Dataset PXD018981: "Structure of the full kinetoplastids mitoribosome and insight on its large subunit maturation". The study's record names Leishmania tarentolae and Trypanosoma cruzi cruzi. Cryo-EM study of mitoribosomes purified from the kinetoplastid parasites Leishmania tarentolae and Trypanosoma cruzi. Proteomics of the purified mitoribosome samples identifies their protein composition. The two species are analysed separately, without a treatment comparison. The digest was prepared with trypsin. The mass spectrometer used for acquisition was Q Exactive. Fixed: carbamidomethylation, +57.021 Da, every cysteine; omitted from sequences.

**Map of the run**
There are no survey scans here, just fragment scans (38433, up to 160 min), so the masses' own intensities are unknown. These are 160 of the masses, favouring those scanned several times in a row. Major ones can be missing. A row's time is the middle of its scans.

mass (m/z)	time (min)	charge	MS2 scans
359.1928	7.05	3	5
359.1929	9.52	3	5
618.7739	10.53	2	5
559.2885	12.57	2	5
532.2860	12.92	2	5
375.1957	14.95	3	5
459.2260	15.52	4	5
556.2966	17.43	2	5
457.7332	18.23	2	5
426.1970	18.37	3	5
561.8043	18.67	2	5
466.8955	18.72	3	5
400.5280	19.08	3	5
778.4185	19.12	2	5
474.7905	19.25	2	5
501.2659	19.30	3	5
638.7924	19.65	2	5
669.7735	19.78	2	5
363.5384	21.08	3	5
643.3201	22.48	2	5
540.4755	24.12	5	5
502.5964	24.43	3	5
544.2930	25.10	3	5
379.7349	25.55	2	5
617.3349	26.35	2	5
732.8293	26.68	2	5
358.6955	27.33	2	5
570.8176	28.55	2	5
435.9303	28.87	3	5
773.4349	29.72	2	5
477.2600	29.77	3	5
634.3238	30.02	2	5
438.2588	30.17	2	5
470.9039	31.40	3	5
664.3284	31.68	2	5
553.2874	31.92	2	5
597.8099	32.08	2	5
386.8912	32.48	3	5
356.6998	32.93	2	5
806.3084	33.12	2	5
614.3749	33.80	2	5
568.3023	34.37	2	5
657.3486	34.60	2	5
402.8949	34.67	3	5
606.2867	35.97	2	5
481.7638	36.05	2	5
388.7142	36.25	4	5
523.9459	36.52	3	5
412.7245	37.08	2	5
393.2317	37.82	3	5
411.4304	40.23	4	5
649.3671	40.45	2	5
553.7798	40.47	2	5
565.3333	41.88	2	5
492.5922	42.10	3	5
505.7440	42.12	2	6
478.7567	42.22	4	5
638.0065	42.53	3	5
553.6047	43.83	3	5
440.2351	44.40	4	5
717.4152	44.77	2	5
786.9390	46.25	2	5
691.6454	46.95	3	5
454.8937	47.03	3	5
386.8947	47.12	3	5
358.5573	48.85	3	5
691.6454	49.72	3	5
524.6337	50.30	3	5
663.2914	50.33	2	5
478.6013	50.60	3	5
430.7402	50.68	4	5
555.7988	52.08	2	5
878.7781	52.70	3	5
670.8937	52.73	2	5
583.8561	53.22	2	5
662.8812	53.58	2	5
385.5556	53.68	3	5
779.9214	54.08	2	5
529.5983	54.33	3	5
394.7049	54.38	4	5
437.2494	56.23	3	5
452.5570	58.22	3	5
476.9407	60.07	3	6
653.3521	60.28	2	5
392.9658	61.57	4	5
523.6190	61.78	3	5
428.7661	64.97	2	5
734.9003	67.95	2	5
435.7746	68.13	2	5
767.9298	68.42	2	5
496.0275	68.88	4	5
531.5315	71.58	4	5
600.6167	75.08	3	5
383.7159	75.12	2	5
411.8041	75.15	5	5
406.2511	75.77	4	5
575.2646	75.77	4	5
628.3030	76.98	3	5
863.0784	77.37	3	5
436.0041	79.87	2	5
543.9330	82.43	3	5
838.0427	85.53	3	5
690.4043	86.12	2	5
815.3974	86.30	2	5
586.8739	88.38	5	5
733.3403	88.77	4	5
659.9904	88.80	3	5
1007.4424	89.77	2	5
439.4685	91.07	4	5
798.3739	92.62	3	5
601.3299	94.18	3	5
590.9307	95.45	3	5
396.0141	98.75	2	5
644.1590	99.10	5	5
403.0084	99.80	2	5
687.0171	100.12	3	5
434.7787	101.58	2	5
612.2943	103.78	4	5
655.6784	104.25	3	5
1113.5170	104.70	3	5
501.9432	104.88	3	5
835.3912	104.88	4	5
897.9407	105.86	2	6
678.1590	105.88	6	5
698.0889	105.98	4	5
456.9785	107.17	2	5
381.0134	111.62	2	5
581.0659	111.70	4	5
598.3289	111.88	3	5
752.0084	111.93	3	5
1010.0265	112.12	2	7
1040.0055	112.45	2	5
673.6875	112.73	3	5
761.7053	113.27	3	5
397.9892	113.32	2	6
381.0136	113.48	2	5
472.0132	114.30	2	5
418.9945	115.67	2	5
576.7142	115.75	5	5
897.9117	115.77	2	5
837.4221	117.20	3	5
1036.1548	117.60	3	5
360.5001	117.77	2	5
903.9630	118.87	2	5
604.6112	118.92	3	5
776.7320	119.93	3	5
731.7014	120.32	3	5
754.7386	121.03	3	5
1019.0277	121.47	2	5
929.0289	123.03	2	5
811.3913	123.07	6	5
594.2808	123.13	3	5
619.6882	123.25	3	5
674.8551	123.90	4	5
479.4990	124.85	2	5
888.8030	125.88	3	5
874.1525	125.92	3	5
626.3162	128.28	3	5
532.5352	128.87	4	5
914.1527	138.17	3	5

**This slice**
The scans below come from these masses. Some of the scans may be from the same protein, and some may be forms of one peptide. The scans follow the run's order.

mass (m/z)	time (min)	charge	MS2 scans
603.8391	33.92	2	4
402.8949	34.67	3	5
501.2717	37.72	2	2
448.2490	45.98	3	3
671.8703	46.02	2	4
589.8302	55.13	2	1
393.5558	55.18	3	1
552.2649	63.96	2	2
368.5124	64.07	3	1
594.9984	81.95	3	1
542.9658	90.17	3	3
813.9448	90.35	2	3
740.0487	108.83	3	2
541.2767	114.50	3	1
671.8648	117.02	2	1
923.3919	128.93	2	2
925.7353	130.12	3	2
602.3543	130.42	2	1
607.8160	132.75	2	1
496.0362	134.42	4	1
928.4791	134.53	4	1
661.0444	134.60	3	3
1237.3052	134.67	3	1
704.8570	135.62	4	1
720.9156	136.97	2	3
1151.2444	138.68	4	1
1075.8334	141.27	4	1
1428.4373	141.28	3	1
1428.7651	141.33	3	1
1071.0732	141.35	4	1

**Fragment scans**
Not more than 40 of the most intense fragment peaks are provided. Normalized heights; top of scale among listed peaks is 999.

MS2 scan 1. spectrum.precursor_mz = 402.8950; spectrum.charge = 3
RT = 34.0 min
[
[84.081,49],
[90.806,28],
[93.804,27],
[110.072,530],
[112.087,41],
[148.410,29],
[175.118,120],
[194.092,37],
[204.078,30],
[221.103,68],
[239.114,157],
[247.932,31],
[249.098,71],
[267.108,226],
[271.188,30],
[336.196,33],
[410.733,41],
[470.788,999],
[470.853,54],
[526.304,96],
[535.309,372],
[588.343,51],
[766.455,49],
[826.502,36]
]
Leading candidate: HEPVRATLQR
Match confidence: good, 90%
Source protein: Trans-sialidase (C3747_268g35, A0A2V2VFM9, Trypanosoma cruzi)
Interpreted peaks:
y8^2: 470.79
Imm-H: 110.07
y9^2: 535.31
b2: 267.11
a2: 239.11
y1: 175.12
y9-H2O^2: 526.30
b2-H2O: 249.10
y5: 588.34
Imm-R-NH3: 112.09

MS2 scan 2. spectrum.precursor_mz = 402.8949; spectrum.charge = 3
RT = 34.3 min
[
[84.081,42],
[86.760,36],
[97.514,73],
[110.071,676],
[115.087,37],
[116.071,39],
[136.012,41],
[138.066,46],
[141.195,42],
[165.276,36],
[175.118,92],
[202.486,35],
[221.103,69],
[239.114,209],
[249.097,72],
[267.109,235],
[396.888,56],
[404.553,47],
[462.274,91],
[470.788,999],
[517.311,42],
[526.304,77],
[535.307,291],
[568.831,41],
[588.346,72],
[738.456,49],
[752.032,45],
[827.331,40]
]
Same precursor as scan 1 and at about the same time. The peaks in common include that scan's b2, y1, y5, y8^2 and y9^2.
Leading candidate: HEPVRATLQR
Match confidence: firm, 99%
Source protein: Trans-sialidase (C3747_268g35, A0A2V2VFM9, Trypanosoma cruzi)
Interpreted peaks:
y8^2: 470.79
Imm-H: 110.07
y9^2: 535.31
b2: 267.11
a2: 239.11
y1: 175.12
y8-NH3^2: 462.27
y9-H2O^2: 526.30
b2-H2O: 249.10
y5: 588.35
prec-H2O^3: 396.89
y4: 517.31

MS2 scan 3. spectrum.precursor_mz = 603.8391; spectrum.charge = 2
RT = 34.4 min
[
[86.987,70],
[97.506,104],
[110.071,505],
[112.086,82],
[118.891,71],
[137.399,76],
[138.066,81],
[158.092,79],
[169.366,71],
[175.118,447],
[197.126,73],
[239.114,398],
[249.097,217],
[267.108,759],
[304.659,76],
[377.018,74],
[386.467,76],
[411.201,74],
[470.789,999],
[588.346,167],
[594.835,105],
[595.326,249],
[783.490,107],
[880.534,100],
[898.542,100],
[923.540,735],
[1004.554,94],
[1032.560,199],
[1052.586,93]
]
Same neutral mass as scan 1, in a different charge state and at about the same time. Recurring here: scan 1's b2, y1, y5 and y8^2.
Leading candidate: HEPVRATLQR
Match confidence: good, 90%
Source protein: Trans-sialidase (C3747_268g35, A0A2V2VFM9, Trypanosoma cruzi)
Interpreted peaks:
y8^2: 470.79
b2: 267.11
y8-NH3: 923.54
Imm-H: 110.07
y1: 175.12
a2: 239.11
prec-NH3^2: 595.33
b2-H2O: 249.10
b9: 1032.56
y5: 588.35
prec-H2O^2: 594.84
y9-NH3: 1052.59
Imm-R-NH3: 112.09
y1-NH3: 158.09

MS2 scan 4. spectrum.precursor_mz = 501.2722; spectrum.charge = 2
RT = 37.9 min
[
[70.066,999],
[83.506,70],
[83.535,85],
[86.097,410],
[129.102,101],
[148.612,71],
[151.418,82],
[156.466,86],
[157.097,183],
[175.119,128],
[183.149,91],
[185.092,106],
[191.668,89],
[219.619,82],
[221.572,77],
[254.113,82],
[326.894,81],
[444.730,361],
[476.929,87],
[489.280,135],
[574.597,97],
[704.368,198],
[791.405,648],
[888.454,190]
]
Leading candidate: LPSSQNVTR
Match confidence: good, 95%
Source protein: Trans-sialidase (C3747_268g35, A0A2V2VFM9, Trypanosoma cruzi)
Interpreted peaks:
Imm-P: 70.07
y7: 791.41
Imm-L/I: 86.10
y8^2: 444.73
y6: 704.37
y8: 888.45
internal PS-CO: 157.10
y4: 489.28
y1: 175.12
internal PS: 185.09
a2: 183.15

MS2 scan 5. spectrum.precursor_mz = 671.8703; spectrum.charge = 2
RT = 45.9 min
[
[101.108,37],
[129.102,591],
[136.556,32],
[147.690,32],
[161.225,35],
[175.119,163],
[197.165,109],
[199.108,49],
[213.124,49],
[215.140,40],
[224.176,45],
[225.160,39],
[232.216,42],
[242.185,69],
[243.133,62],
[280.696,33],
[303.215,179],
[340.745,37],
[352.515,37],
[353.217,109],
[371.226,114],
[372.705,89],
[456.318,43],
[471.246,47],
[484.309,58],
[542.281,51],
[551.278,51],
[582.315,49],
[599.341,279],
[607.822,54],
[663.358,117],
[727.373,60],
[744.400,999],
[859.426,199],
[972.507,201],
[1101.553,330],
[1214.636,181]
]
Leading candidate: KLELDPTNEKR
Match confidence: firm, 99%
Source protein: Chromosome passenger complex (CPC) protein INCENP N terminal (LtaPh_3539500, A0A640KUY9, Leishmania tarentolae)
Interpreted peaks:
y6: 744.40
y9: 1101.55
b5: 599.34
y8: 972.51
y7: 859.43
y10: 1214.64
y2: 303.22
y1: 175.12
prec-NH3^2: 663.36
b3: 371.23
b3-H2O: 353.22
y6^2: 372.71
b2: 242.19
internal LE: 243.13
y6-NH3: 727.37
b4: 484.31
y10^2: 607.82
y9^2: 551.28
y9-H2O^2: 542.28
internal PT: 199.11
b5-NH3: 582.32
internal LELD: 471.25
b2-H2O: 224.18
a4: 456.32
internal LE-CO: 215.14
b2-NH3: 225.16
a1: 101.11

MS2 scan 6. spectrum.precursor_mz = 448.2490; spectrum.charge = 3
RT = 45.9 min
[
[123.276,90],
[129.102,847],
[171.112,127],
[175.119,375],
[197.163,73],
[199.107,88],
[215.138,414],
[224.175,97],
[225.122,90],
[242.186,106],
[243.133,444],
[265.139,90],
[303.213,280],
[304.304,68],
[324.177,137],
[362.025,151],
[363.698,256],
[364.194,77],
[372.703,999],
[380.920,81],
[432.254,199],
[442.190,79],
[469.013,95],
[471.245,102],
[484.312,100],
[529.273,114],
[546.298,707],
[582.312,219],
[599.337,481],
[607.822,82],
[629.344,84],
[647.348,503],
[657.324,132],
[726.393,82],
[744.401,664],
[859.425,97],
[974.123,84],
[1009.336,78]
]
The same neutral mass as scan 5, in a different charge state and at about the same time. Recurring here: scan 5's b4, b5, y1, y2, y6, y6^2, y7 and y10^2.
Leading candidate: KLELDPTNEKR
Match confidence: firm, 99%
Source protein: Chromosome passenger complex (CPC) protein INCENP N terminal (LtaPh_3539500, A0A640KUY9, Leishmania tarentolae)
Interpreted peaks:
y6^2: 372.70
y4: 546.30
y6: 744.40
y5: 647.35
b5: 599.34
internal LE: 243.13
internal LE-CO: 215.14
y1: 175.12
y2: 303.21
y6-H2O^2: 363.70
b5-NH3: 582.31
y3: 432.25
y5^2: 324.18
internal PT-CO: 171.11
y4-NH3: 529.27
b2: 242.19
internal LELD: 471.25
b4: 484.31
y7: 859.43
b2-H2O: 224.18
internal LE-H2O: 225.12
y4-NH3^2: 265.14
internal PT: 199.11
y6-H2O: 726.39
y10^2: 607.82
internal PTNE: 442.19

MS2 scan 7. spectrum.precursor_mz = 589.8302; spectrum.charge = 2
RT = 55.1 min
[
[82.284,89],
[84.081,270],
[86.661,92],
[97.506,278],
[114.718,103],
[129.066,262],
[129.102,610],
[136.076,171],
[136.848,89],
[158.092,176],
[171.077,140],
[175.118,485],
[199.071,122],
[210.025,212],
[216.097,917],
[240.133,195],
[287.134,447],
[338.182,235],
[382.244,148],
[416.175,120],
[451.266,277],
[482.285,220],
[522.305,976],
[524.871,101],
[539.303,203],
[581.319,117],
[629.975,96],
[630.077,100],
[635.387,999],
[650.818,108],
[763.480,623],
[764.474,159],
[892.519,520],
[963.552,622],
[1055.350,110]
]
Leading candidate: TNAEKIAIYR
Match confidence: firm, 99%
Source protein: Chromosome passenger complex (CPC) protein INCENP N terminal (LtaPh_3539500, A0A640KUY9, Leishmania tarentolae)
Interpreted peaks:
y5: 635.39
y4: 522.31
b2: 216.10
y6: 763.48
y8: 963.55
y7: 892.52
y1: 175.12
b3: 287.13
y3: 451.27
Imm-K-NH3: 84.08
y2: 338.18
y8^2: 482.29
y9^2: 539.30
y1-NH3: 158.09
Imm-Y: 136.08
y6^2: 382.24
b2-NH3: 199.07
b4: 416.18
prec-NH3^2: 581.32

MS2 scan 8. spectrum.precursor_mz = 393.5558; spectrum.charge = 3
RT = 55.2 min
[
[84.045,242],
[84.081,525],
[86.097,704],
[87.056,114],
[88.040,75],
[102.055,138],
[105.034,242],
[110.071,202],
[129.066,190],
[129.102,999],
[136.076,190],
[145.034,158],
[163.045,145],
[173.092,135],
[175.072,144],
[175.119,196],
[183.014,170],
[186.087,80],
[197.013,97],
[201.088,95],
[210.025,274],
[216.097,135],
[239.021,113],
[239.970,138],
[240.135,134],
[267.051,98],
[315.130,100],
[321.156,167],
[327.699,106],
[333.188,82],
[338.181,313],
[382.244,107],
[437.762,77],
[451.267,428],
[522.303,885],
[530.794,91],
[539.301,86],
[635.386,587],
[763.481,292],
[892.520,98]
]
The same neutral mass as scan 7, in a different charge state and at about the same time. Recurring here: that scan's y2, y3, y4, y5, y6, y6^2, y7 and y9^2.
Leading candidate: TNAEKIAIYR
Match confidence: firm, 99%
Source protein: Chromosome passenger complex (CPC) protein INCENP N terminal (LtaPh_3539500, A0A640KUY9, Leishmania tarentolae)
Interpreted peaks:
y4: 522.30
Imm-L/I: 86.10
y5: 635.39
Imm-K-NH3: 84.08
y3: 451.27
y2: 338.18
y6: 763.48
Imm-E-H2O: 84.05
y1: 175.12
Imm-Y: 136.08
y2-NH3: 321.16
Imm-E: 102.06
internal AE-CO: 173.09
b2: 216.10
Imm-N: 87.06
y6^2: 382.24
internal NAE: 315.13
y7: 892.52
internal AE: 201.09
y9-NH3^2: 530.79
y9^2: 539.30
internal NA: 186.09
y7-H2O^2: 437.76

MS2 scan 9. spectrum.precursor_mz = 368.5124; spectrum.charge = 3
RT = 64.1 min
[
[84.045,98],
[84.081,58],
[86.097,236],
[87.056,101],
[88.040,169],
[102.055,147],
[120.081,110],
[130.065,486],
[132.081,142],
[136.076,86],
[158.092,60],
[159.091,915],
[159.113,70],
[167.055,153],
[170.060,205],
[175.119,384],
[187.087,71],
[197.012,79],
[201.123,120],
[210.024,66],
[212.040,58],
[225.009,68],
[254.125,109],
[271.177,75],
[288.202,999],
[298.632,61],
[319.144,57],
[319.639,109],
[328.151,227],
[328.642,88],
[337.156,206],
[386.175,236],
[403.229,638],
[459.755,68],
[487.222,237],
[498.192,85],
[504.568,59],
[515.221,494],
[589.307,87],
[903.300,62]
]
Leading candidate: NRDEWDLR
Match confidence: firm, 99%
Source protein: Trans-sialidase (C3747_268g35, A0A2V2VFM9, Trypanosoma cruzi)
Interpreted peaks:
y2: 288.20
Imm-W: 159.09
y3: 403.23
b4: 515.22
y1: 175.12
a4: 487.22
b3: 386.18
Imm-L/I: 86.10
Imm-D: 88.04
Imm-E: 102.06
b2-NH3: 254.13
a1: 87.06
Imm-E-H2O: 84.05
y4: 589.31
b4-NH3: 498.19
y2-NH3: 271.18
y1-NH3: 158.09

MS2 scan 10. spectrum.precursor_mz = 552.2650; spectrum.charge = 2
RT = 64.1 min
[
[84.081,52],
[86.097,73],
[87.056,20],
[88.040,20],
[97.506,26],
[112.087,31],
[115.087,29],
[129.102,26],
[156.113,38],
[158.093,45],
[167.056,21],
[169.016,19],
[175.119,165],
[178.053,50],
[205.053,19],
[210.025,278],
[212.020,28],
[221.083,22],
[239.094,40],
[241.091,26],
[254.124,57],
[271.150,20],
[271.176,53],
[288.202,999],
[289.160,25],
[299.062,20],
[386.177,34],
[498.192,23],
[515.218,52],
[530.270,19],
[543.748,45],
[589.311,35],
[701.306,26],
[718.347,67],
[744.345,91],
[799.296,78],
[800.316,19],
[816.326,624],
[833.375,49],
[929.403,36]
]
Same neutral mass as scan 9, in a different charge state and at about the same time. Recurring here: scan 9's b3, b4, y1, y2 and y4.
Leading candidate: NRDEWDLR
Match confidence: firm, 99%
Source protein: Trans-sialidase (C3747_268g35, A0A2V2VFM9, Trypanosoma cruzi)
Interpreted peaks:
y2: 288.20
b6: 816.33
y1: 175.12
b6-NH3: 799.30
Imm-L/I: 86.10
y5: 718.35
b2-NH3: 254.12
y2-NH3: 271.18
b4: 515.22
y6: 833.38
y1-NH3: 158.09
prec-NH3^2: 543.75
b7: 929.40
y4: 589.31
b3: 386.18
Imm-R-NH3: 112.09
b5: 701.31
b4-NH3: 498.19
b2: 271.15
Imm-D: 88.04
a1: 87.06

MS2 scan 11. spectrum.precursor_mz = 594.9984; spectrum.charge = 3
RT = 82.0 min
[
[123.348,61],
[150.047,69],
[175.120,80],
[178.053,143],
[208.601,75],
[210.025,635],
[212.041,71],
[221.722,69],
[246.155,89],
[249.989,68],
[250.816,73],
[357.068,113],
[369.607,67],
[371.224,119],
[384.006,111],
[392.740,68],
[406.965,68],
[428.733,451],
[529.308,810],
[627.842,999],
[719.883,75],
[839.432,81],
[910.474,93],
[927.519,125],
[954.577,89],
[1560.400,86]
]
Leading candidate: RSIRVEDAIVDPSVAR
Match confidence: good, 90%
Source protein: Trans-sialidase (C3747_268g35, A0A2V2VFM9, Trypanosoma cruzi)
Interpreted peaks:
b11^2: 627.84
y5: 529.31
b7^2: 428.73
b6^2: 371.22
b8-NH3: 910.47
y2: 246.16
b7-NH3: 839.43
y1: 175.12
b13^2: 719.88

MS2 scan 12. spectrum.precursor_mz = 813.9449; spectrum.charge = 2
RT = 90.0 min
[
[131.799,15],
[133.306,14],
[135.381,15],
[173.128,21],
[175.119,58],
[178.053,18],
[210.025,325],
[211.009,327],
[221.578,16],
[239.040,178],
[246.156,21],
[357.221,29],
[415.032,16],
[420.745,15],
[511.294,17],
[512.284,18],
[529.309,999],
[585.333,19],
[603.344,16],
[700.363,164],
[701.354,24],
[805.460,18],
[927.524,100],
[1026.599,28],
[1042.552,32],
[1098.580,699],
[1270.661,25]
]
Against scan 11, this peptide measures about 156.10 Da lighter. The peaks in common include that scan's y1, y2 and y5.
Leading candidate: SIRVEDAIVDPSVAR
Match confidence: good, 90%
Source protein: Trans-sialidase (C3747_268g35, A0A2V2VFM9, Trypanosoma cruzi)
Interpreted peaks:
y5: 529.31
b10: 1098.58
b6: 700.36
y9: 927.52
y1: 175.12
y10: 1042.55
b3: 357.22
y12: 1270.66
y2: 246.16
a2: 173.13
b5: 585.33
y5-NH3: 512.28
y5-H2O: 511.29

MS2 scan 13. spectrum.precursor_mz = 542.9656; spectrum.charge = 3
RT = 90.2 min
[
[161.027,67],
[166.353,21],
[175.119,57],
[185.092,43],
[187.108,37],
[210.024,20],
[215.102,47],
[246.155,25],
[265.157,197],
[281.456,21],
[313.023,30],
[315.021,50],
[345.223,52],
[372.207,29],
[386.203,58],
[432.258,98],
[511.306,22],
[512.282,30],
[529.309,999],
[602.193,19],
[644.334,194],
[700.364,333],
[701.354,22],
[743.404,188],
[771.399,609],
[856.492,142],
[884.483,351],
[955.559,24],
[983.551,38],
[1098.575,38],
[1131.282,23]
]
The same neutral mass as scan 12, in a different charge state and at about the same time. Shared peaks include scan 12's b6, b10, y1, y2 and y5.
Leading candidate: SIRVEDAIVDPSVAR
Match confidence: firm, 99%
Source protein: Trans-sialidase (C3747_268g35, A0A2V2VFM9, Trypanosoma cruzi)
Interpreted peaks:
y5: 529.31
b7: 771.40
b8: 884.48
b6: 700.36
y5^2: 265.16
y6: 644.33
y7: 743.40
y8: 856.49
y4: 432.26
b7^2: 386.20
y1: 175.12
y3: 345.22
internal VD: 215.10
internal PS: 185.09
b10: 1098.58
b9: 983.55
internal SV: 187.11
y5-NH3: 512.28
y7^2: 372.21
y2: 246.16
a9: 955.56
y5-H2O: 511.31

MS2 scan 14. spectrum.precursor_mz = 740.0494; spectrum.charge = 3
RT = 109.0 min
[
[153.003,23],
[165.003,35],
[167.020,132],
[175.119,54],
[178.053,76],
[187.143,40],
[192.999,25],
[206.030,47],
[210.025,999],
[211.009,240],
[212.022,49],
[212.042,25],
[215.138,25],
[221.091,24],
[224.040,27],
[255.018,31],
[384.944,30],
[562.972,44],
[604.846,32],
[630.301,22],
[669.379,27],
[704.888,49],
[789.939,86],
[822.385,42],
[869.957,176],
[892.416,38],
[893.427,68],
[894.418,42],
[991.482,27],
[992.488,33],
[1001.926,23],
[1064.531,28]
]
Leading candidate: YGMKCGLAESPLVPRPWTR
Match confidence: good, 90%
Source protein: Trans-sialidase (C3747_268g35, A0A2V2VFM9, Trypanosoma cruzi)
Interpreted peaks:
y15^2: 869.96
y14^2: 789.94
y1: 175.12
y12^2: 704.89
y10^2: 604.85
y11^2: 669.38
b2: 221.09

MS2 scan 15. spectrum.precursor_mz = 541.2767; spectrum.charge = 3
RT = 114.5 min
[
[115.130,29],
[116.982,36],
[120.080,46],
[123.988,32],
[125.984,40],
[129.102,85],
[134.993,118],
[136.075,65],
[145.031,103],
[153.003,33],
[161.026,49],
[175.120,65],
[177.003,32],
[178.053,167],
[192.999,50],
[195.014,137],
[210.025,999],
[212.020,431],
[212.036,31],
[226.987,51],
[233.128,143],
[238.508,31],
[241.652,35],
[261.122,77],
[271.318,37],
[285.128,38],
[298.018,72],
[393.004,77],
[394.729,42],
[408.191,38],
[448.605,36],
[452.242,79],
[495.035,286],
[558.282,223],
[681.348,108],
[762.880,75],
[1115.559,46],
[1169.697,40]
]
Leading candidate: PYFVPDDTWGIRR
Match confidence: firm, 99%
Source protein: Trans-sialidase (C3747_268g35, A0A2V2VFM9, Trypanosoma cruzi)
Interpreted peaks:
y9^2: 558.28
a2: 233.13
y11^2: 681.35
y7^2: 452.24
b2: 261.12
y12^2: 762.88
y1: 175.12
Imm-Y: 136.08
y9: 1115.56
Imm-F: 120.08
y6^2: 394.73
b3: 408.19

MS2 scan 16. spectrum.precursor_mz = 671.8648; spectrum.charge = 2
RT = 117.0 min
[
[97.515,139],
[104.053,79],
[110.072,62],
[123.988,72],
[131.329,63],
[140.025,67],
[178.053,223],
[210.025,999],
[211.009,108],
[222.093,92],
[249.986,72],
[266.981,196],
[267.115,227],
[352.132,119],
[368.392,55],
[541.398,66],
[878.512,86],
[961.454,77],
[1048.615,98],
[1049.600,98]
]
Leading candidate: MYGLDFTLVRK
Match confidence: good, 90%
Source protein: Chromosome passenger complex (CPC) protein INCENP N terminal (LtaPh_3539500, A0A640KUY9, Leishmania tarentolae)
Interpreted peaks:
a2: 267.12
b3: 352.13
y9: 1048.62
y7: 878.51
Imm-M: 104.05

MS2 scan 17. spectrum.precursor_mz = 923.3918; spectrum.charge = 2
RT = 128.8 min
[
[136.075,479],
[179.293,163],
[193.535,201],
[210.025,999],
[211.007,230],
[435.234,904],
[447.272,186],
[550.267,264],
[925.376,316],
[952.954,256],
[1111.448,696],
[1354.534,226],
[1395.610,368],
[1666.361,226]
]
Leading candidate: EASYANVWEMDDPYR
Match confidence: good, 90%
Source protein: Chromosome passenger complex (CPC) protein INCENP N terminal (LtaPh_3539500, A0A640KUY9, Leishmania tarentolae)
Interpreted peaks:
y3: 435.23
y8: 1111.45
Imm-Y: 136.08
y11: 1395.61
y7: 925.38
y4: 550.27

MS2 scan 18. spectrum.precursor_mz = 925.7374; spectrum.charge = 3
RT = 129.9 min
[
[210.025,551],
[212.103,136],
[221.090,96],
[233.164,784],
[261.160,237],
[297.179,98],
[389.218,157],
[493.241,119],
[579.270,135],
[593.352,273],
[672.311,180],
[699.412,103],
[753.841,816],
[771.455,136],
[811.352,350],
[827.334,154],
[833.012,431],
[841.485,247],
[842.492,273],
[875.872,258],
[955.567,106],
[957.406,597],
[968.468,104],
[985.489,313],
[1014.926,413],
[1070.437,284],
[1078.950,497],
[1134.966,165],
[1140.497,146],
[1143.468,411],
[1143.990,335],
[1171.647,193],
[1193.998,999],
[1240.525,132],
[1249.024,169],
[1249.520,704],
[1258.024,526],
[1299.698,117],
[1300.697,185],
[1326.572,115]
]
Leading candidate: FLQTEQDYEDYWGDNYDVYRR
Match confidence: firm, 99%
Source protein: Chromosome passenger complex (CPC) protein INCENP N terminal (LtaPh_3539500, A0A640KUY9, Leishmania tarentolae)
Interpreted peaks:
y18^2: 1194.00
y11^2: 753.84
a2: 233.16
y19-NH3^2: 1249.52
y14^2: 957.41
y19^2: 1258.02
y16^2: 1078.95
y15^2: 1014.93
y17^2: 1143.47
y12^2: 811.35
y7: 985.49
y16-NH3^2: 1070.44
y4: 593.35
y13^2: 875.87
b2: 261.16
y10^2: 672.31
y19-H2O^2: 1249.02
y17-NH3^2: 1134.97
b3: 389.22
y9-NH3: 1140.50
y9^2: 579.27
y7^2: 493.24
y10-NH3: 1326.57
y7-NH3: 968.47
y4^2: 297.18

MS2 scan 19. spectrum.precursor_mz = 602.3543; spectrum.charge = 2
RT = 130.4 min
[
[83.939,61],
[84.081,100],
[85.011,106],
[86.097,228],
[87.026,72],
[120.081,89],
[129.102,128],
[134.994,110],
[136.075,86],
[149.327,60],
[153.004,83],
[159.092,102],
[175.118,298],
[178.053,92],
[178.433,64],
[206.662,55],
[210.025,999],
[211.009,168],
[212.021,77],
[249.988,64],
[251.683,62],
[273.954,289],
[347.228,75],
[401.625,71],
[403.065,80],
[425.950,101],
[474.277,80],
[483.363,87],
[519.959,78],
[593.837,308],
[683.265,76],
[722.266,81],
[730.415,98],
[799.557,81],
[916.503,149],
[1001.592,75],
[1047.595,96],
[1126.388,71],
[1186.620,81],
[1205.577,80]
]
Leading candidate: RLFALEWIR
Match confidence: good, 95%
Source protein: Chromosome passenger complex (CPC) protein INCENP N terminal (LtaPh_3539500, A0A640KUY9, Leishmania tarentolae)
Interpreted peaks:
prec-NH3^2: 593.84
y1: 175.12
Imm-L/I: 86.10
b7: 916.50
Imm-W: 159.09
b6: 730.42
y8: 1047.60
Imm-F: 120.08
y3: 474.28

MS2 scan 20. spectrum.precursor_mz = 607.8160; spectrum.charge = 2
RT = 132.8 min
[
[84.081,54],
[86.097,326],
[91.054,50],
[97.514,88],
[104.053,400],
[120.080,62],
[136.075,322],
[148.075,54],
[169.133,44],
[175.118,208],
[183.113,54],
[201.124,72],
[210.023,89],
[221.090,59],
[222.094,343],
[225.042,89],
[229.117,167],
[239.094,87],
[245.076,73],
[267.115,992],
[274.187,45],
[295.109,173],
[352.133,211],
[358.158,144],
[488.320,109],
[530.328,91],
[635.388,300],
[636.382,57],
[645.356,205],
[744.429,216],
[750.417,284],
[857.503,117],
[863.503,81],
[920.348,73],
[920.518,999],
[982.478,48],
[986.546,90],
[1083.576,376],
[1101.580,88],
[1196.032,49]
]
Relative to scan 16, the neutral mass is about 128.10 Da lighter. Recurring here: scan 16's b3. Shifted by that mass: scan 16's y7 to 750.42 (y6 here), y9 to 920.52 (y8 here).
Leading candidate: MYGLDFTLVR
Match confidence: firm, 99%
Source protein: Chromosome passenger complex (CPC) protein INCENP N terminal (LtaPh_3539500, A0A640KUY9, Leishmania tarentolae)
Interpreted peaks:
y8: 920.52
a2: 267.12
Imm-M: 104.05
y9: 1083.58
Imm-L/I: 86.10
Imm-Y: 136.08
y5: 635.39
y6: 750.42
b3: 352.13
y1: 175.12
b2: 295.11
y4: 488.32
y7: 863.50
Imm-F: 120.08
internal YG: 221.09
y2: 274.19
Apparently also in the isolation window: LDELVDLLER/2 at m/z 607.84, with b2 229.12, b3 358.16, y4 530.33, y5 645.36, y6 744.43, y7 857.50, y8 986.55, y9 1101.58

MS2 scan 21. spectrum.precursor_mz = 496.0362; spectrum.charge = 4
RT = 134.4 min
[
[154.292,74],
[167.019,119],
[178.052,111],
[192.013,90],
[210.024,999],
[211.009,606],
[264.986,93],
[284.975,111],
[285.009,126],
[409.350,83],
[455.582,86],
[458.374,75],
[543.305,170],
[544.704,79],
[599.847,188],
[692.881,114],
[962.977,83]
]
Leading candidate: TVVPLSWLEQLRSPSLR
Match confidence: tentative, 60%
Source protein: Trans-sialidase (C3747_268g35, A0A2V2VFM9, Trypanosoma cruzi), if the peptide is right
Interpreted peaks:
y10^2: 599.85
y9^2: 543.31
y11^2: 692.88

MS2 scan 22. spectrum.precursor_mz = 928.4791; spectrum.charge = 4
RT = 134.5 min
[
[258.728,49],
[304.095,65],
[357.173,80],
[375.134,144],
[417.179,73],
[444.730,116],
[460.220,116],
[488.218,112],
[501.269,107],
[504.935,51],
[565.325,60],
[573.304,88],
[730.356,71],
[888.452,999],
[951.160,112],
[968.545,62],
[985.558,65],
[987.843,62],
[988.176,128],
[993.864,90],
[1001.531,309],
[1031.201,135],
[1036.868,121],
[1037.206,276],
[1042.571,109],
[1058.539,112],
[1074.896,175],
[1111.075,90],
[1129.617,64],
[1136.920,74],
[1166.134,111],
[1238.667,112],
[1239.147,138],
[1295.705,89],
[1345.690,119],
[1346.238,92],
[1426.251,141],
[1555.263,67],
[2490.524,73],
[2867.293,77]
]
Leading candidate: LGMDAIEQCTLFSELRPGGLLYN[Deamidated]KLPSSQNVTR selected as M+2
Match confidence: good, 85%
Close rivals: LGMDAIEQCTLFSELRPGGLLYNKLPSSQNVTR selected as M+3 (speculative, 5%)
A deamidated peptide is hard to tell from a heavier isotope of the unmodified one.
Source protein: Trans-sialidase (C3747_268g35, A0A2V2VFM9, Trypanosoma cruzi)
Interpreted peaks, taking the likeliest candidate:
y8: 888.45
y9: 1001.53
y27^3 13C: 1037.21
internal GMDA: 375.13
y25^2: 1426.25
y22^2: 1239.15
y27^3: 1036.87
b24-H2O^2: 1345.69
y8^2: 444.73
a5: 460.22
y25^3: 951.16
b5: 488.22
y9^2: 501.27
y24^2: 1346.24
y26^3: 993.86
y23^2: 1295.71
b4: 417.18
b7: 730.36
internal GMD: 304.10
y10: 1129.62
y10^2: 565.33

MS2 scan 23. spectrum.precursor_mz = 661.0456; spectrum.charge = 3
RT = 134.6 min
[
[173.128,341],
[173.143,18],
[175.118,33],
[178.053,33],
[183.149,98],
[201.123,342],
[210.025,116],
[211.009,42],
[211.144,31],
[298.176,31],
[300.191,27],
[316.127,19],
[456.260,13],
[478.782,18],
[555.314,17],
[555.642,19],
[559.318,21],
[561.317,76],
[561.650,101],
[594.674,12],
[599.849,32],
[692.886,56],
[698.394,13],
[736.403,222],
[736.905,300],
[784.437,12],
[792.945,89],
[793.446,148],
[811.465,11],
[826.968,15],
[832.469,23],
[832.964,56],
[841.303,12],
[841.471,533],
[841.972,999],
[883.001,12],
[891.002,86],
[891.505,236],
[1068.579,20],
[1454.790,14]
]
Leading candidate: TVVPLSWLEQLRSPSLR
Match confidence: firm, 99%
Source protein: Trans-sialidase (C3747_268g35, A0A2V2VFM9, Trypanosoma cruzi)
Interpreted peaks:
y14^2 13C: 841.97
y14^2: 841.47
b2: 201.12
a2: 173.13
y12^2 13C: 736.91
y12^2: 736.40
y13^2 13C: 793.45
y14^3 13C: 561.65
internal PL-CO: 183.15
y13^2: 792.95
y15^2: 891.00
y14^3: 561.32
y14-NH3^2: 832.96
y11^2: 692.89
y1: 175.12
y10^2: 599.85
internal PLS: 298.18
internal PL: 211.14
b3: 300.19
y14-H2O^2: 832.47
y5: 559.32
y9-NH3: 1068.58
y8^2: 478.78
y6-NH3: 698.39
y13-NH3^2: 784.44

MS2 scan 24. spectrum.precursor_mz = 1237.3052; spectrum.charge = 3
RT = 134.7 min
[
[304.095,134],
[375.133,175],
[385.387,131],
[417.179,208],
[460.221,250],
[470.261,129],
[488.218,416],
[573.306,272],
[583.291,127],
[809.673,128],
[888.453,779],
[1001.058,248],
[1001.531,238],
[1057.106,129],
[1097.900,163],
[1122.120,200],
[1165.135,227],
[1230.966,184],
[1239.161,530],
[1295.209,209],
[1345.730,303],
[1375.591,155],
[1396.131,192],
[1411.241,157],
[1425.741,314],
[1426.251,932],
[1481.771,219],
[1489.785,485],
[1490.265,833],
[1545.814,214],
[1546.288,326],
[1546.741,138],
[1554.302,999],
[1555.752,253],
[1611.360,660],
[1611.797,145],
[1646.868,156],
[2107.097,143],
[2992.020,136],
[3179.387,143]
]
Leading candidate: LGMDAIEQCTLFSELRPGGLLYNKLPSSQNVTR selected as M+2
Match confidence: good, 90%
Source protein: Trans-sialidase (C3747_268g35, A0A2V2VFM9, Trypanosoma cruzi)
Interpreted peaks:
y27^2: 1554.30
y25^2 13C: 1426.25
y8: 888.45
y26^2: 1489.79
b5: 488.22
b28^2: 1546.29
y25^2: 1425.74
y24^2: 1345.73
a5: 460.22
y9: 1001.53
y21^2: 1165.14
y23^2: 1295.21
b4: 417.18
prec-NH3^3: 1230.97
internal GMDA: 375.13
internal GMD: 304.10
y19^2: 1057.11
b6-H2O: 583.29

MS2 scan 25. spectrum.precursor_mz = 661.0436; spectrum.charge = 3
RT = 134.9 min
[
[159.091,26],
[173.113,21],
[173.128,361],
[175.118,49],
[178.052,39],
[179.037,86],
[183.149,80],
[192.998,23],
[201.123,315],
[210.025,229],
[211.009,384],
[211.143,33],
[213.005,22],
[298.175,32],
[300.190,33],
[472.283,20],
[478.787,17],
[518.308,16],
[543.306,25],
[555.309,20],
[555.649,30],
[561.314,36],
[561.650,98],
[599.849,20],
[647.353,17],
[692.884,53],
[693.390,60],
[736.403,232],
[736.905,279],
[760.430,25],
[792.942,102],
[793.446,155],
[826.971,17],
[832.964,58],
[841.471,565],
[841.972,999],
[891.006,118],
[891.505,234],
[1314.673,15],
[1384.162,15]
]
Same precursor as scan 23 and at about the same time. The peaks in common include that scan's y8^2, y10^2, y11^2, y12^2, y13^2, y14^2, y14^3 and y15^2.
Leading candidate: TVVPLSWLEQLRSPSLR
Match confidence: firm, 99%
Source protein: Trans-sialidase (C3747_268g35, A0A2V2VFM9, Trypanosoma cruzi)
Interpreted peaks:
y14^2 13C: 841.97
y14^2: 841.47
a2: 173.13
b2: 201.12
y12^2 13C: 736.91
y15^2 13C: 891.51
y12^2: 736.40
y13^2 13C: 793.45
y15^2: 891.01
y13^2: 792.94
internal PL-CO: 183.15
y11^2 13C: 693.39
y14-NH3^2: 832.96
y11^2: 692.88
y1: 175.12
y14^3: 561.31
b3: 300.19
internal PL: 211.14
internal PLS: 298.18
Imm-W: 159.09
y9^2: 543.31
y10^2: 599.85
y4: 472.28
y8^2: 478.79

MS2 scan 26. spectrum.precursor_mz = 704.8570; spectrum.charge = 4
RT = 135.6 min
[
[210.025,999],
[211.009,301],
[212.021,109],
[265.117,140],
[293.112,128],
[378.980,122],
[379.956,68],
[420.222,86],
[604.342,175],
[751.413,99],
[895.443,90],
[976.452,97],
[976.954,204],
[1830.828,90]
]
Leading candidate: YEINEDYKVRDELGPELFALWSK selected as M+2
Match confidence: tentative, 60%
Source protein: Chromosome passenger complex (CPC) protein INCENP N terminal (LtaPh_3539500, A0A640KUY9, Leishmania tarentolae), if the peptide is right
Interpreted peaks:
y5: 604.34
a2: 265.12
b2: 293.11
y6: 751.41
y3: 420.22

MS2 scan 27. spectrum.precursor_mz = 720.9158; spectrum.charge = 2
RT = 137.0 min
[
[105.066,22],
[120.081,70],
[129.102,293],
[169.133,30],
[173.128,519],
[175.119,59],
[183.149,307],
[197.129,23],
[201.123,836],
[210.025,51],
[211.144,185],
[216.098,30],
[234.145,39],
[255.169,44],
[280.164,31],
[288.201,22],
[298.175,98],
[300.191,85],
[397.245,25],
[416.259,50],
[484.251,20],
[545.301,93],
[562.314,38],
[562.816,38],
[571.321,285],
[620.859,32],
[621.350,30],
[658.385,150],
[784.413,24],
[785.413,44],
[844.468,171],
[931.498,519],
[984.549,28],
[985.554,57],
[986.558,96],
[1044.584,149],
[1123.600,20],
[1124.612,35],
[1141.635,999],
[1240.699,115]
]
Compared with scan 25, this peptide measures about 540.29 Da lighter. Shared peaks include that scan's b2, b3 and y1. Moved by the same mass, divided by the ion's charge: scan 25's y14^2 to 571.32 (y9^2 here), y15^2 to 620.86 (y10^2 here).
Leading candidate: TVVPLSWLEQLR
Match confidence: firm, 99%
Source protein: Trans-sialidase (C3747_268g35, A0A2V2VFM9, Trypanosoma cruzi)
Interpreted peaks:
y9: 1141.64
b2: 201.12
y7: 931.50
a2: 173.13
internal PL-CO: 183.15
y9^2: 571.32
internal PL: 211.14
y6: 844.47
y5: 658.39
y8: 1044.58
y10: 1240.70
internal PLS: 298.18
y4: 545.30
b3: 300.19
y1: 175.12
y3: 416.26
y9-H2O^2 13C: 562.82
y9-H2O^2: 562.31
y9-NH3: 1124.61
y10^2: 620.86
internal PLS-H2O: 280.16
internal VP-CO: 169.13
b4: 397.25
internal VP: 197.13
y2: 288.20
internal PLSW: 484.25

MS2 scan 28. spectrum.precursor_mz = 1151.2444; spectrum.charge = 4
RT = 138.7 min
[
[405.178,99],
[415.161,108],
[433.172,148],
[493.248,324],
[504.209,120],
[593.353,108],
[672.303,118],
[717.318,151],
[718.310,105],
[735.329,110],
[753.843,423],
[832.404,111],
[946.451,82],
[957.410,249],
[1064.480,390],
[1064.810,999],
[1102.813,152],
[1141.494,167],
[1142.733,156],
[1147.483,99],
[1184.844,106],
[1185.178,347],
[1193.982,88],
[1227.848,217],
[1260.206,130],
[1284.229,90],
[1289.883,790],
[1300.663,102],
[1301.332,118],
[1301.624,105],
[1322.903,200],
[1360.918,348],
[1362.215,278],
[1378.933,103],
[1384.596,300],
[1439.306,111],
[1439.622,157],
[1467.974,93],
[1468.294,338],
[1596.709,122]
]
Against scan 18, this peptide measures about 1826.76 Da heavier. Shared peaks include that scan's y4, y7^2, y10^2, y11^2, y14^2 and y18^2.
Leading candidate: EASYANVWEMDDPYRFLQTEQDYEDYWGDNYDVYRR
Match confidence: good, 90%
Source protein: Chromosome passenger complex (CPC) protein INCENP N terminal (LtaPh_3539500, A0A640KUY9, Leishmania tarentolae)
Interpreted peaks:
y24^3 13C: 1064.81
y29^3: 1289.88
y11^2: 753.84
y24^3: 1064.48
y31^3: 1360.92
y27^3 13C: 1185.18
y7^2: 493.25
y32^3: 1384.60
y14^2: 957.41
y28^3: 1227.85
y30^3: 1322.90
y25^3: 1102.81
b7-H2O: 717.32
b4-H2O: 433.17
b5-H2O: 504.21
y10^2: 672.30
b7: 735.33
y4: 593.35
y27^3: 1184.84
b7-NH3: 718.31
y34^3: 1467.97
y18^2: 1193.98

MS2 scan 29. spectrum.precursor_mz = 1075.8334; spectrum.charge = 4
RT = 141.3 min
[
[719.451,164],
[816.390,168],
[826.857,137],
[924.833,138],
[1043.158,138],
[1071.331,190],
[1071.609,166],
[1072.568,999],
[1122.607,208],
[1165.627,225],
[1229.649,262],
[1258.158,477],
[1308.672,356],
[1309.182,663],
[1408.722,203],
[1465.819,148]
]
Leading candidate: STM[Oxidation]TPNAILAGPVVLSITGQSVPVVLNPYFVPDDTWGIRR selected as M+3
Match confidence: tentative, 55%
Source protein: Trans-sialidase (C3747_268g35, A0A2V2VFM9, Trypanosoma cruzi), if the peptide is right
Interpreted peaks:
y18^2: 1072.57
y23^2 13C: 1309.18
y22^2: 1258.16
y23^2: 1308.67
y21^2: 1229.65
y20^2: 1165.63
y25^2: 1408.72

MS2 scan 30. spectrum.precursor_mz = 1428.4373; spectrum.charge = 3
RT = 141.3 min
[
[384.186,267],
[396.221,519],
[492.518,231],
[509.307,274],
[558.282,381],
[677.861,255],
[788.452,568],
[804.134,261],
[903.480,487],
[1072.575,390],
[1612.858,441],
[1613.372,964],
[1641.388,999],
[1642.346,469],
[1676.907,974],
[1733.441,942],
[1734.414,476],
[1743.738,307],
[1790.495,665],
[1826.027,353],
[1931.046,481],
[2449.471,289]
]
Leading candidate: STMTPNAILAGPVVLSITGQSVPVVLNPYFVPDDTWGIRR selected as M+2
Match confidence: tentative, 60%
Source protein: Trans-sialidase (C3747_268g35, A0A2V2VFM9, Trypanosoma cruzi), if the peptide is right
Interpreted peaks:
y30^2: 1641.39
y31^2: 1676.91
y32^2: 1733.44
y6: 788.45
internal PNAI: 396.22
y7: 903.48
y36^2: 1931.05
y18^2: 1072.58
y9^2: 558.28
internal PNAIL: 509.31
internal TPNA: 384.19

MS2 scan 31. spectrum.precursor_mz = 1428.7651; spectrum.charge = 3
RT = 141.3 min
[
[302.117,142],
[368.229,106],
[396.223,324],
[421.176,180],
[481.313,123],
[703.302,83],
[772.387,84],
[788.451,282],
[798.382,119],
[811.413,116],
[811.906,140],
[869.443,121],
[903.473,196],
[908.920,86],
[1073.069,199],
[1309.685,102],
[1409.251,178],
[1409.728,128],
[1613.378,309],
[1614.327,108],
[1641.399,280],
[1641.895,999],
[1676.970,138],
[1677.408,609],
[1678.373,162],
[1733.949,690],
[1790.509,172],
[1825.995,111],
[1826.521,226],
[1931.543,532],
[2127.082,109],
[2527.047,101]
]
Leading candidate: STMTPNAILAGPVVLSITGQSVPVVLN[Deamidated]PYFVPDDTWGIRR selected as M+2
Match confidence: good, 85%
Source protein: Trans-sialidase (C3747_268g35, A0A2V2VFM9, Trypanosoma cruzi)
Interpreted peaks:
y30^2: 1641.90
y32^2: 1733.95
y31^2: 1677.41
y36^2: 1931.54
internal PNAI: 396.22
y29^2: 1613.38
y6: 788.45
y18^2: 1073.07
y7: 903.47
b4: 421.18
y25^2: 1409.25
y33^2: 1790.51
b3-H2O: 302.12
b8-H2O: 798.38
y13^2: 811.41
y34^2: 1826.00
y18-H2O: 2127.08
b7: 703.30

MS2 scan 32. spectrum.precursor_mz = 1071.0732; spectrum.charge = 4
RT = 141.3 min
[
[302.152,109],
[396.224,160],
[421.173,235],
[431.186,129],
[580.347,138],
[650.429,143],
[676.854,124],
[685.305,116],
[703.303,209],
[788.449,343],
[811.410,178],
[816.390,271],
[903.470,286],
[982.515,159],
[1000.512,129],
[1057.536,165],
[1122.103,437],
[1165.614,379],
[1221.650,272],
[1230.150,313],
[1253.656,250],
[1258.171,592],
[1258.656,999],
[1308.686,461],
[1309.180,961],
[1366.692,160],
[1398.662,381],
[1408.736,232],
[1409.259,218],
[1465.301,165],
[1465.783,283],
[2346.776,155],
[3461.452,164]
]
Leading candidate: STMTPNAILAGPVVLSITGQSVPVVLNPYFVPDDTWGIRR
Match confidence: good, 90%
Source protein: Trans-sialidase (C3747_268g35, A0A2V2VFM9, Trypanosoma cruzi)
Interpreted peaks:
y23^2 13C: 1309.18
y22^2: 1258.17
y23^2: 1308.69
y19^2: 1122.10
y20^2: 1165.61
y6: 788.45
y7: 903.47
b15: 1465.78
b8: 816.39
b13: 1253.66
b4: 421.17
y25^2: 1408.74
b7: 703.30
y13^2: 811.41
y26^2: 1465.30
b11: 1057.54
internal PNAI: 396.22
b10-H2O: 982.52
internal PNAILA: 580.35
b10: 1000.51
b7-H2O: 685.31

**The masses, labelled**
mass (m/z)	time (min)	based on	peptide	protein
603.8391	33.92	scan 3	HEPVRATLQR	Trans-sialidase (A0A2V2VFM9)
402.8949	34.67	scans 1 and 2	HEPVRATLQR	Trans-sialidase (A0A2V2VFM9)
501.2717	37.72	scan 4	LPSSQNVTR	Trans-sialidase (A0A2V2VFM9)
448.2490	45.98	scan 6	KLELDPTNEKR	Chromosome passenger complex (CPC) protein INCENP N terminal (A0A640KUY9)
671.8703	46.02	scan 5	KLELDPTNEKR	Chromosome passenger complex (CPC) protein INCENP N terminal (A0A640KUY9)
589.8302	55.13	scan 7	TNAEKIAIYR	Chromosome passenger complex (CPC) protein INCENP N terminal (A0A640KUY9)
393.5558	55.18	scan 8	TNAEKIAIYR	Chromosome passenger complex (CPC) protein INCENP N terminal (A0A640KUY9)
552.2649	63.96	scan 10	NRDEWDLR	Trans-sialidase (A0A2V2VFM9)
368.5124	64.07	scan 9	NRDEWDLR	Trans-sialidase (A0A2V2VFM9)
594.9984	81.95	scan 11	RSIRVEDAIVDPSVAR	Trans-sialidase (A0A2V2VFM9)
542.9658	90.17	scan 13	SIRVEDAIVDPSVAR	Trans-sialidase (A0A2V2VFM9)
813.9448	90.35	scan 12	SIRVEDAIVDPSVAR	Trans-sialidase (A0A2V2VFM9)
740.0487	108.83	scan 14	YGMKCGLAESPLVPRPWTR	Trans-sialidase (A0A2V2VFM9)
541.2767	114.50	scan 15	PYFVPDDTWGIRR	Trans-sialidase (A0A2V2VFM9)
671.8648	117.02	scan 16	MYGLDFTLVRK	Chromosome passenger complex (CPC) protein INCENP N terminal (A0A640KUY9)
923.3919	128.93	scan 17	EASYANVWEMDDPYR	Chromosome passenger complex (CPC) protein INCENP N terminal (A0A640KUY9)
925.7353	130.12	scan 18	FLQTEQDYEDYWGDNYDVYRR	Chromosome passenger complex (CPC) protein INCENP N terminal (A0A640KUY9)
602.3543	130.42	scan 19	RLFALEWIR	Chromosome passenger complex (CPC) protein INCENP N terminal (A0A640KUY9)
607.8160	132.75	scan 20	MYGLDFTLVR	Chromosome passenger complex (CPC) protein INCENP N terminal (A0A640KUY9)
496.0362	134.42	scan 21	TVVPLSWLEQLRSPSLR (uncertain)	Trans-sialidase (A0A2V2VFM9), if the peptide is right
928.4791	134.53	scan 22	LGMDAIEQCTLFSELRPGGLLYN[Deamidated]KLPSSQNVTR selected as M+2	Trans-sialidase (A0A2V2VFM9)
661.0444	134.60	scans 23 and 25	TVVPLSWLEQLRSPSLR	Trans-sialidase (A0A2V2VFM9)
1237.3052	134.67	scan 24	LGMDAIEQCTLFSELRPGGLLYNKLPSSQNVTR selected as M+2	Trans-sialidase (A0A2V2VFM9)
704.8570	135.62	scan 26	YEINEDYKVRDELGPELFALWSK selected as M+2 (uncertain)	Chromosome passenger complex (CPC) protein INCENP N terminal (A0A640KUY9), if the peptide is right
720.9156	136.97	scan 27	TVVPLSWLEQLR	Trans-sialidase (A0A2V2VFM9)
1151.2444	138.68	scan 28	EASYANVWEMDDPYRFLQTEQDYEDYWGDNYDVYRR	Chromosome passenger complex (CPC) protein INCENP N terminal (A0A640KUY9)
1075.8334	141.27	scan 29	STM[Oxidation]TPNAILAGPVVLSITGQSVPVVLNPYFVPDDTWGIRR selected as M+3 (uncertain)	Trans-sialidase (A0A2V2VFM9), if the peptide is right
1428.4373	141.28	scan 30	STMTPNAILAGPVVLSITGQSVPVVLNPYFVPDDTWGIRR selected as M+2 (uncertain)	Trans-sialidase (A0A2V2VFM9), if the peptide is right
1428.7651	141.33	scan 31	STMTPNAILAGPVVLSITGQSVPVVLN[Deamidated]PYFVPDDTWGIRR selected as M+2	Trans-sialidase (A0A2V2VFM9)
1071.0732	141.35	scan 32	STMTPNAILAGPVVLSITGQSVPVVLNPYFVPDDTWGIRR	Trans-sialidase (A0A2V2VFM9)

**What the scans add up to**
- Scans 1, 2, 3, 4, 9, 10, 11, 12, 13, 14, 15, 22, 23, 24, 25, 27, 31 and 32: 11 peptides of Trans-sialidase (C3747_268g35, A0A2V2VFM9, Trypanosoma cruzi). These scans cover residues 30-62 and 94-203 of its 283 residues. Scans 21, 29 and 30 may belong here too.
- Scans 5, 6, 7, 8, 16, 17, 18, 19, 20 and 28: 8 peptides of Chromosome passenger complex (CPC) protein INCENP N terminal (LtaPh_3539500, A0A640KUY9, Leishmania tarentolae). These scans cover residues 119-128, 292-302, 326-334, 372-407 and 460-470 of its 604 residues. Scan 26 may belong here too.